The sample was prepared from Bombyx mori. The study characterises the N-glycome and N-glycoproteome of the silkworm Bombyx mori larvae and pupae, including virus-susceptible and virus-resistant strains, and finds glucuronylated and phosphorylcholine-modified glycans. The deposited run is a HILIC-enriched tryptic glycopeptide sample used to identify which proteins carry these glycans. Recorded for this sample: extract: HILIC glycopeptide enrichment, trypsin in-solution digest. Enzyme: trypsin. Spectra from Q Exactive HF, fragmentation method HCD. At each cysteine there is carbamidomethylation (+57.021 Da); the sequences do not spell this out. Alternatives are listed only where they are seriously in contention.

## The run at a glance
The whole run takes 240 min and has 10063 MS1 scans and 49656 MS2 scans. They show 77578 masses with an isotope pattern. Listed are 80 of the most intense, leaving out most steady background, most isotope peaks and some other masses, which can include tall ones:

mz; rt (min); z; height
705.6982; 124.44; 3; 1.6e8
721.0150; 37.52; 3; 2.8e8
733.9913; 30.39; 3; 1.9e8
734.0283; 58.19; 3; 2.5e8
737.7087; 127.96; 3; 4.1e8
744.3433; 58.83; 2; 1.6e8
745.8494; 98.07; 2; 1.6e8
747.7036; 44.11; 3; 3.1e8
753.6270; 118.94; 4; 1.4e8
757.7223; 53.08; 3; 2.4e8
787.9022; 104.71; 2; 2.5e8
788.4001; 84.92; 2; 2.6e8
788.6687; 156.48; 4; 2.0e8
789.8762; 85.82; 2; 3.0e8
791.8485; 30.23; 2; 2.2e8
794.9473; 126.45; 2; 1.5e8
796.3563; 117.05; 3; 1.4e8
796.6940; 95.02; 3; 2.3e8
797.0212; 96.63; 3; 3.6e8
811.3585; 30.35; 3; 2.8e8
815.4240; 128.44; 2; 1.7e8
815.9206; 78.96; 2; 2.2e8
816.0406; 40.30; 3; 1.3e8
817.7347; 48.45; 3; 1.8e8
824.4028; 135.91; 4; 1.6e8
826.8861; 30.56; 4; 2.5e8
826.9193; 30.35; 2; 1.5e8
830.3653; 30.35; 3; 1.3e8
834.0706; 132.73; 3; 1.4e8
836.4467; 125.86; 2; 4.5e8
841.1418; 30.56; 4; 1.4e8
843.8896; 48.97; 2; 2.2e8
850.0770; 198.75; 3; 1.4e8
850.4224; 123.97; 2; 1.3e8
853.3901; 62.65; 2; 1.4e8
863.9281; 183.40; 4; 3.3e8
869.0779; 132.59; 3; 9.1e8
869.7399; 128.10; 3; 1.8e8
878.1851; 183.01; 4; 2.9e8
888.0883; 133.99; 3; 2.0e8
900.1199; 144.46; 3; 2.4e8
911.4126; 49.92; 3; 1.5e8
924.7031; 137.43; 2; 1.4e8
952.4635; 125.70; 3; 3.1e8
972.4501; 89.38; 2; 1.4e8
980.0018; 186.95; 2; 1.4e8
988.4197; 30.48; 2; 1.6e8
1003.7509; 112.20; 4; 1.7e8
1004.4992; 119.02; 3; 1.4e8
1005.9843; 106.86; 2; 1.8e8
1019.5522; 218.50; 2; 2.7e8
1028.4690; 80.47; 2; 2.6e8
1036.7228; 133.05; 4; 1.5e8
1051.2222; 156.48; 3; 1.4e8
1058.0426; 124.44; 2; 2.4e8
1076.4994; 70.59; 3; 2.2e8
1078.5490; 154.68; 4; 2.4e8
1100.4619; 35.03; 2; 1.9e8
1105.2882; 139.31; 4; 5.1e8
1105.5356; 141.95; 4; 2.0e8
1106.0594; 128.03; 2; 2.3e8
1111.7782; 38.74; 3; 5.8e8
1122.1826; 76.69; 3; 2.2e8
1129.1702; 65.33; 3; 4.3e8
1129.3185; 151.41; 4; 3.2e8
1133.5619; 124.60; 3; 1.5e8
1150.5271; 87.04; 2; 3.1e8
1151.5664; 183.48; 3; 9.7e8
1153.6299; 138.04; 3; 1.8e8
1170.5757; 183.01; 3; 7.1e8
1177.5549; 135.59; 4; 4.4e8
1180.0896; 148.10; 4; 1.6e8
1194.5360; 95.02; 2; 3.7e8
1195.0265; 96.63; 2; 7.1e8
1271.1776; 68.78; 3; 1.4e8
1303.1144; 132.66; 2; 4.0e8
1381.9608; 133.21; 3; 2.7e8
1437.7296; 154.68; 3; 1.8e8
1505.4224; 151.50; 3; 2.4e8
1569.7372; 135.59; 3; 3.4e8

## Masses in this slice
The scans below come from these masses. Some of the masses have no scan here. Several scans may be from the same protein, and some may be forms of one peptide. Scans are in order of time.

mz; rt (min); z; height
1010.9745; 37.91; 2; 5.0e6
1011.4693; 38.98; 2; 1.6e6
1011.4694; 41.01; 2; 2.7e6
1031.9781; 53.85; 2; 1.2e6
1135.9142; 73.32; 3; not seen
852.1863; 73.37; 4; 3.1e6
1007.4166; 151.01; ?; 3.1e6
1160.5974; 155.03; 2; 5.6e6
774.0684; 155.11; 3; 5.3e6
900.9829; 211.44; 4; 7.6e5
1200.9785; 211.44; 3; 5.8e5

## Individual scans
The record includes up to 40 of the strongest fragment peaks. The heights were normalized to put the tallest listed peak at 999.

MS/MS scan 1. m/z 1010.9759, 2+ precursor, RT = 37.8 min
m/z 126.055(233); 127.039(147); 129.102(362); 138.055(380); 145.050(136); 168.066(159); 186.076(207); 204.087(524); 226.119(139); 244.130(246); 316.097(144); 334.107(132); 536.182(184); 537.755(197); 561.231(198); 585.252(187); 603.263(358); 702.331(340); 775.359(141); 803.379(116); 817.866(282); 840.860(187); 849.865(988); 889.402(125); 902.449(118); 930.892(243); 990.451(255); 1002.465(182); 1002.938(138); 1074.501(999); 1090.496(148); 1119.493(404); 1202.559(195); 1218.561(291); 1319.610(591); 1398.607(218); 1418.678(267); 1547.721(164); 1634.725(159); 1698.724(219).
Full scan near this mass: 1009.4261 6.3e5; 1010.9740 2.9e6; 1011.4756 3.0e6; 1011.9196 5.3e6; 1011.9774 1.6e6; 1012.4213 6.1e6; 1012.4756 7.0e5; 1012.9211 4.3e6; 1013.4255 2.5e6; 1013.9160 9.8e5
Peaks accounted for: 1319.61 (y12), 1119.49 (y10), 129.10 (y1-H2O), 603.26 (b5), 702.33 (b6), 1218.56 (y11), 1418.68 (y13), 990.45 (y9), 585.25 (b5-H2O), 1002.47 (p-NH3(2+)), 1547.72 (y14), 775.36 (y7), 889.40 (y8), 902.45 (b8), 803.38 (b7)
Best match: TEDKEVTVETNGQEENAK [fairly confident]
Source protein: La protein homolog (A0A8R1WIK7)

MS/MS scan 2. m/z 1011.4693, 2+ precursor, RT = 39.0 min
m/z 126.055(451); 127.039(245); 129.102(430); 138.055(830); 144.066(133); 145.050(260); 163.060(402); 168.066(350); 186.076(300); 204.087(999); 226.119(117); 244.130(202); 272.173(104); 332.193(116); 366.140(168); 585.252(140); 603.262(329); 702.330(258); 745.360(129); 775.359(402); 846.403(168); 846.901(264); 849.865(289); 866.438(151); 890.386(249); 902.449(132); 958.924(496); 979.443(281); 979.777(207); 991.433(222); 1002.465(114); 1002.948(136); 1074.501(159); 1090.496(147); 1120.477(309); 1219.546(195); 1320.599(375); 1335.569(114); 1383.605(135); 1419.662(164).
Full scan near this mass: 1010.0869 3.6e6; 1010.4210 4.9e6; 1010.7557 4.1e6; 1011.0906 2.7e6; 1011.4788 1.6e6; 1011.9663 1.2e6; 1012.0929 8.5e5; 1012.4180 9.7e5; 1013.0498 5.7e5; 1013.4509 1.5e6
Against scan 1, this peptide measures about 0.99 Da heavier. Recurring here: that scan's b5, b6, b8 and y7. Moved by the same mass: that scan's y8 to 890.39, y9 to 991.43, y10 to 1120.48, y11 to 1219.55, y12 to 1320.60.
Peaks accounted for: 129.10 (y1-H2O), 775.36 (y7), 1320.60 (y12), 603.26 (b5), 1120.48 (y10), 702.33 (b6), 890.39 (y8), 991.43 (y9), 1219.55 (y11), 1419.66 (y13), 585.25 (b5-H2O), 1002.95 (p-NH3(2+)), 902.45 (b8), 332.19 (y3), 1002.47 (p-H2O(2+))
Best match: TEDKEVTVETN[Deamidated]GQEENAK [fairly confident]
Source protein: La protein homolog (A0A8R1WIK7)

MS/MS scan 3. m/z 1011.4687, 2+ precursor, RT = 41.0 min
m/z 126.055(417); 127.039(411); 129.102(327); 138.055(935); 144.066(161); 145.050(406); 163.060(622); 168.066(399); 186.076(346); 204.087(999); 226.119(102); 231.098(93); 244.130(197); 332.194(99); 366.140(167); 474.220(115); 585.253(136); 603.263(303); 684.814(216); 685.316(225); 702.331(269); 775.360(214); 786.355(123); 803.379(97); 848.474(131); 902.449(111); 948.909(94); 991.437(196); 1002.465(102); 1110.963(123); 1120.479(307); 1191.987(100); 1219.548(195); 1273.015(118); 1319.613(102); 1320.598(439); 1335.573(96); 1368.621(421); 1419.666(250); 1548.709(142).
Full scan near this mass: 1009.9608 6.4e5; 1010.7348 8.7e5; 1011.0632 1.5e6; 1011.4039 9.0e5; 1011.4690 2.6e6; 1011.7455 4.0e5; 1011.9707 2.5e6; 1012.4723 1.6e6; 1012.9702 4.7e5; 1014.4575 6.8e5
The same precursor as scan 2, but 2 min later. Shared peaks include that scan's b8, y3, y7, y9, y10, y11, y12 and y13.
Peaks accounted for: 1320.60 (y12), 129.10 (y1-H2O), 1120.48 (y10), 603.26 (b5), 702.33 (b6), 1419.67 (y13), 775.36 (y7), 991.44 (y9), 1219.55 (y11), 1548.71 (y14), 585.25 (b5-H2O), 786.36 (b7-NH3), 474.22 (b4), 902.45 (b8), 1002.47 (p-H2O(2+)), 332.19 (y3), 803.38 (b7), 231.10 (b2)
Best match: TEDKEVTVETN[Deamidated]GQEENAK [fairly confident]
Source protein: La protein homolog (A0A8R1WIK7)

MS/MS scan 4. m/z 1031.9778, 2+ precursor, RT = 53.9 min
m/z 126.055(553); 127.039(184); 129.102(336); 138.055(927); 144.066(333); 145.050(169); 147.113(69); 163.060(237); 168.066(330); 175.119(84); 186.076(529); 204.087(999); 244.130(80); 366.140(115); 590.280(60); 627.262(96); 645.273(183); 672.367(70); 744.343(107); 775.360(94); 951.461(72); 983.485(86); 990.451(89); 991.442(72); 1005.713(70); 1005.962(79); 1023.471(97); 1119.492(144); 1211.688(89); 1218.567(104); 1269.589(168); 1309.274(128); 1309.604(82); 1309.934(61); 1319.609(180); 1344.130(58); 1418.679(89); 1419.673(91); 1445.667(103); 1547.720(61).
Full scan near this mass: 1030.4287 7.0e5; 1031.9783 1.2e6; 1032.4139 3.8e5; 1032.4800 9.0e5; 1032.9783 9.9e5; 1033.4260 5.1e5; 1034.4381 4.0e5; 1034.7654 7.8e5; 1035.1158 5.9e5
Compared with scan 1, the neutral mass is about 42.00 Da heavier. Shared peaks include scan 1's y7, y9, y10, y11, y12, y13 and y14. Shifted by that mass: that scan's b5 to 645.27, b6 to 744.34.
Peaks accounted for: 129.10 (y1-H2O), 144.07 (b1), 645.27 (b5), 1319.61 (y12), 1119.49 (y10), 744.34 (b6), 1218.57 (y11), 1023.47 (p-NH3(2+)), 627.26 (b5-H2O), 775.36 (y7), 1419.67 (y13 iso1), 1418.68 (y13), 990.45 (y9), 147.11 (y1), 1547.72 (y14), 590.28 (y5)
Best match: [Acetyl]-TEDKEVTVETNGQEENAK [confident]
Source protein: La protein homolog (A0A8R1WIK7)

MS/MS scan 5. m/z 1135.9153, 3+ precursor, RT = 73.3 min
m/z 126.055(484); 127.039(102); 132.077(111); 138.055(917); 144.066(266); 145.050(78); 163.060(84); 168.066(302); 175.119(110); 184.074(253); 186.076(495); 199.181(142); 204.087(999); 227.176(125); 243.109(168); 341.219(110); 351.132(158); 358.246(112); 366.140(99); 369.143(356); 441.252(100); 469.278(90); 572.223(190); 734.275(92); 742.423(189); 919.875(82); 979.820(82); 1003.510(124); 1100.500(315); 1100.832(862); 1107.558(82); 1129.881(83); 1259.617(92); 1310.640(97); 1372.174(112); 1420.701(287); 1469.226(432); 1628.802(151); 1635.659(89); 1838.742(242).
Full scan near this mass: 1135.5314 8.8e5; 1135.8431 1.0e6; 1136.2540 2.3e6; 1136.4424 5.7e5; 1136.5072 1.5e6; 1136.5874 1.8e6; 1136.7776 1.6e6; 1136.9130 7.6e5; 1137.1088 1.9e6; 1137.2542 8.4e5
Peaks accounted for: 1469.23 (y28(2+)), 1420.70 (y27(2+)), 742.42 (y7), 1628.80 (y17), 199.18 (a2), 227.18 (b2), 1372.17 (y26(2+)), 175.12 (y1), 341.22 (b3), 1259.62 (y24(2+)), 469.28 (b4)
Best match: LLNQPPPQPVHHQQYPTSGTGNSGQPSAAQLR [fairly confident]
Source protein: UBA domain-containing protein (A0A8R2R0C0)

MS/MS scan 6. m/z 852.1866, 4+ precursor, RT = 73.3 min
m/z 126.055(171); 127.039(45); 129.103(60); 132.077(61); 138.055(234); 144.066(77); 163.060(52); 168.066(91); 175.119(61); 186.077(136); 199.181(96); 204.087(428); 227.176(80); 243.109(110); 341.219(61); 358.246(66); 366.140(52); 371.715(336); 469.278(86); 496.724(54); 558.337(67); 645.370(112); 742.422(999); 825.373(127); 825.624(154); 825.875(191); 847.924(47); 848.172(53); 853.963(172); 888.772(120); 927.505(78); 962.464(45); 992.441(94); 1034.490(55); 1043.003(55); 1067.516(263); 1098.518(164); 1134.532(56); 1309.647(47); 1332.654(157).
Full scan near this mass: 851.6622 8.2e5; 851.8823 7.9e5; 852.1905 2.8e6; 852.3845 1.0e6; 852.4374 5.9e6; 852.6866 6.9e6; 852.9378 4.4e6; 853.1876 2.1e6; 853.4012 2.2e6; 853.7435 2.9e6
The same neutral mass as scan 5, at another charge and at about the same time. The peaks in common include that scan's b2, b3, b4, y1 and y7.
Peaks accounted for: 742.42 (y7), 371.72 (y7(2+)), 1332.65 (b25(2+)), 888.77 (b25(3+)), 645.37 (y6), 243.11 (NQ internal), 199.18 (a2), 469.28 (b4), 227.18 (b2), 927.51 (y9), 558.34 (y5), 341.22 (b3), 175.12 (y1), 848.17 (p-NH3(4+) iso1), 847.92 (p-NH3(4+))
Best match: LLNQPPPQPVHHQQYPTSGTGNSGQPSAAQLR [fairly confident]
Source protein: UBA domain-containing protein (A0A8R2R0C0)

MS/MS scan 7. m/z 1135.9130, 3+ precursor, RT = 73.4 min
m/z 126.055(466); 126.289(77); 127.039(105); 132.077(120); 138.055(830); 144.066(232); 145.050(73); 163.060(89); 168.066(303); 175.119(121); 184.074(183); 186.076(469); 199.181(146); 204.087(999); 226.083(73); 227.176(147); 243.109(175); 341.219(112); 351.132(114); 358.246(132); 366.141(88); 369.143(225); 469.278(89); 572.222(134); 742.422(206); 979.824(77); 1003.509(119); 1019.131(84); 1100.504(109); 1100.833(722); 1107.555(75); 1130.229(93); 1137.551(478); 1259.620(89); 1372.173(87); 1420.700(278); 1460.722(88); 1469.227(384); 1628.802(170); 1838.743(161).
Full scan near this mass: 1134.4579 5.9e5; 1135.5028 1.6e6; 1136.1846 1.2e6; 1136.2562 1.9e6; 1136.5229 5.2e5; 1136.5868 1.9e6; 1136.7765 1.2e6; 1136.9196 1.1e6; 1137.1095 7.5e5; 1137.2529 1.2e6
Same neutral mass as scan 6, in a different charge state and at about the same time. Shared peaks include scan 6's b2, b3, b4, y1 and y7.
Peaks accounted for: 1469.23 (y28(2+)), 1420.70 (y27(2+)), 742.42 (y7), 1628.80 (y17), 227.18 (b2), 199.18 (a2), 175.12 (y1), 341.22 (b3), 1130.23 (p-NH3(3+)), 1259.62 (y24(2+)), 469.28 (b4), 1460.72 (y28-NH3(2+)), 1372.17 (y26(2+))
Best match: LLNQPPPQPVHHQQYPTSGTGNSGQPSAAQLR [fairly confident]
Source protein: UBA domain-containing protein (A0A8R2R0C0)

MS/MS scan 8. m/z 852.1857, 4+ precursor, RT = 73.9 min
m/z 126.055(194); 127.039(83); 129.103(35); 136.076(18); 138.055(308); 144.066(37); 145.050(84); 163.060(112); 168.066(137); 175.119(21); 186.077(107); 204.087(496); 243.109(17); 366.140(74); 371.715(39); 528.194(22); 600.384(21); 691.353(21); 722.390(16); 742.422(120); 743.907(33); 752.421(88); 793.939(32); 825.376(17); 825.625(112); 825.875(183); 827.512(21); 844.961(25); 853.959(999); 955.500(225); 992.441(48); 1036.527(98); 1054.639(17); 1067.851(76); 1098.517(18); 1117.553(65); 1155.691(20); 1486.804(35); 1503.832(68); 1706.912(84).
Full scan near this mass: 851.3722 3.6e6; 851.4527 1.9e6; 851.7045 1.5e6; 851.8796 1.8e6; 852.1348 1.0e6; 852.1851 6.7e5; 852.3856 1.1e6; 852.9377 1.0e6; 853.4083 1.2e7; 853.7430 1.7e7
Same precursor as scan 6. Shared peaks include that scan's y1, y7 and y7(2+).
Peaks accounted for: 742.42 (y7), 371.72 (y7(2+)), 1486.80 (b13), 743.91 (b13(2+)), 175.12 (y1), 136.08 (Imm-Y)
Best match: LLNQPPPQPVHHQQYPTSGTGNSGQPSAAQLR [tentative]
Source protein: UBA domain-containing protein (A0A8R2R0C0), if the peptide is right

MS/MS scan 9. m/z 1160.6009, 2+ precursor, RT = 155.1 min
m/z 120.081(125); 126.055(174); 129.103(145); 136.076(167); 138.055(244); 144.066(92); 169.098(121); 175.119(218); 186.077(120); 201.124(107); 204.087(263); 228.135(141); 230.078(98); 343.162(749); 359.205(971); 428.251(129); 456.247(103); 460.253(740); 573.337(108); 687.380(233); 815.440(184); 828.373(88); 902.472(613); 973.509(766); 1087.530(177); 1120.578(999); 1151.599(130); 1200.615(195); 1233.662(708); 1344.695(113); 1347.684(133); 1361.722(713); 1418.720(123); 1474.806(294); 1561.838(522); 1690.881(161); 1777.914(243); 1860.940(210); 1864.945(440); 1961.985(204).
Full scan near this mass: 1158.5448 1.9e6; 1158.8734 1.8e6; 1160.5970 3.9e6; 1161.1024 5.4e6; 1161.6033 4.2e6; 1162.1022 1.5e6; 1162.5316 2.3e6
Peaks accounted for: 1120.58 (y10), 359.21 (y3), 973.51 (y9), 343.16 (b3), 460.25 (y4), 1361.72 (y12), 1233.66 (y11), 902.47 (y8), 1561.84 (y14), 1864.95 (y17), 1474.81 (y13), 1777.91 (y16), 687.38 (y6), 175.12 (y1), 1860.94 (b17), 1961.99 (b18), 1200.62 (b11), 815.44 (y7), 1087.53 (b10), 1690.88 (y15), 228.14 (b2), 1347.68 (b12), 1151.60 (p-H2O(2+)), 428.25 (a4), 120.08 (Imm-F), 1418.72 (b13), 1344.70 (y12-NH3), 573.34 (y5), 201.12 (IS internal), 456.25 (b4), 230.08 (ND internal), 828.37 (b8-H2O)
Best match: INDISSESLQLFASQNITPSR [confident]
Source protein: Ubiquinol-cytochrome c reductase core protein II (100127121, Q2F640)

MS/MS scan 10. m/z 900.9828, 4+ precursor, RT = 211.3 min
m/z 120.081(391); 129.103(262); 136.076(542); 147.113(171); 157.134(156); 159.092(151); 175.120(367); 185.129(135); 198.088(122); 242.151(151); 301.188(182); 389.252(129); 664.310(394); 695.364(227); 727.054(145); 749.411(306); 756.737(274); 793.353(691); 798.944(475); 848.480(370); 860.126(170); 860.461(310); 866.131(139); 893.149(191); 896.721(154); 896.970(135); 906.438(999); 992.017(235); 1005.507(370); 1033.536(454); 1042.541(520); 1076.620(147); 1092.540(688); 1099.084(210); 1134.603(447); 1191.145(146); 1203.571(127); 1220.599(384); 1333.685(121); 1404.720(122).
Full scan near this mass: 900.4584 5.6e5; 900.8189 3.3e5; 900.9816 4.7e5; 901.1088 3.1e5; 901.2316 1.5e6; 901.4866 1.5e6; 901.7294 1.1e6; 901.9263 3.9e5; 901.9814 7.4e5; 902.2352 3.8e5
Peaks accounted for: 906.44 (y7), 793.35 (y6), 1092.54 (y9), 1042.54 (b19(2+)), 798.94 (b14(2+)), 1033.54 (b19-H2O(2+)), 1134.60 (b21(2+)), 664.31 (y5), 1220.60 (y10), 848.48 (b15(2+)), 1005.51 (y8), 175.12 (y1), 749.41 (b13(2+)), 756.74 (b21(3+)), 992.02 (b18(2+)), 695.36 (b19(3+)), 1099.08 (b20(2+)), 157.13 (IA-CO internal), 896.72 (p-NH3(4+)), 242.15 (LQ internal), 1191.15 (b22(2+)), 866.13 (b24(3+)), 896.97 (p-NH3(4+) iso1), 185.13 (IA internal), 389.25 (y3), 1203.57 (y10-NH3), 1404.72 (y12), 1333.69 (y11)
Best match: IPSHITILHVEQEVVGDDTIALQSVLECDTIR [fairly confident]
Source protein: ATP-binding cassette sub-family F member 3 (A0A8R2QYC9)

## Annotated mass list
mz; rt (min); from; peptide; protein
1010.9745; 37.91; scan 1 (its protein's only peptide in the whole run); TEDKEVTVETNGQEENAK; La protein homolog (A0A8R1WIK7) (rests on one peptide)
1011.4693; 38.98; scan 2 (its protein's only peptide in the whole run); TEDKEVTVETN[Deamidated]GQEENAK; La protein homolog (A0A8R1WIK7) (rests on one peptide)
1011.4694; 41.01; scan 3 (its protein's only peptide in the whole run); TEDKEVTVETN[Deamidated]GQEENAK; La protein homolog (A0A8R1WIK7) (rests on one peptide)
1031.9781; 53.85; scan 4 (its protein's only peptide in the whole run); [Acetyl]-TEDKEVTVETNGQEENAK; La protein homolog (A0A8R1WIK7) (rests on one peptide)
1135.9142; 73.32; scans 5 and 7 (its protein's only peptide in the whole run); LLNQPPPQPVHHQQYPTSGTGNSGQPSAAQLR; UBA domain-containing protein (A0A8R2R0C0) (rests on one peptide)
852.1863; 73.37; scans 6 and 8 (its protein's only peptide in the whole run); LLNQPPPQPVHHQQYPTSGTGNSGQPSAAQLR; UBA domain-containing protein (A0A8R2R0C0) (rests on one peptide)
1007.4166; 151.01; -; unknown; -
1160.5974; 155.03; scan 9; INDISSESLQLFASQNITPSR; Ubiquinol-cytochrome c reductase core protein II (Q2F640)
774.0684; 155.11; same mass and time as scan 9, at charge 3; INDISSESLQLFASQNITPSR; Ubiquinol-cytochrome c reductase core protein II (Q2F640)
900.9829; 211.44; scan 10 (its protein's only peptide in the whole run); IPSHITILHVEQEVVGDDTIALQSVLECDTIR; ATP-binding cassette sub-family F member 3 (A0A8R2QYC9) (rests on one peptide)
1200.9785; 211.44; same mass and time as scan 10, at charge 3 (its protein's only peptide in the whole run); IPSHITILHVEQEVVGDDTIALQSVLECDTIR; ATP-binding cassette sub-family F member 3 (A0A8R2QYC9) (rests on one peptide)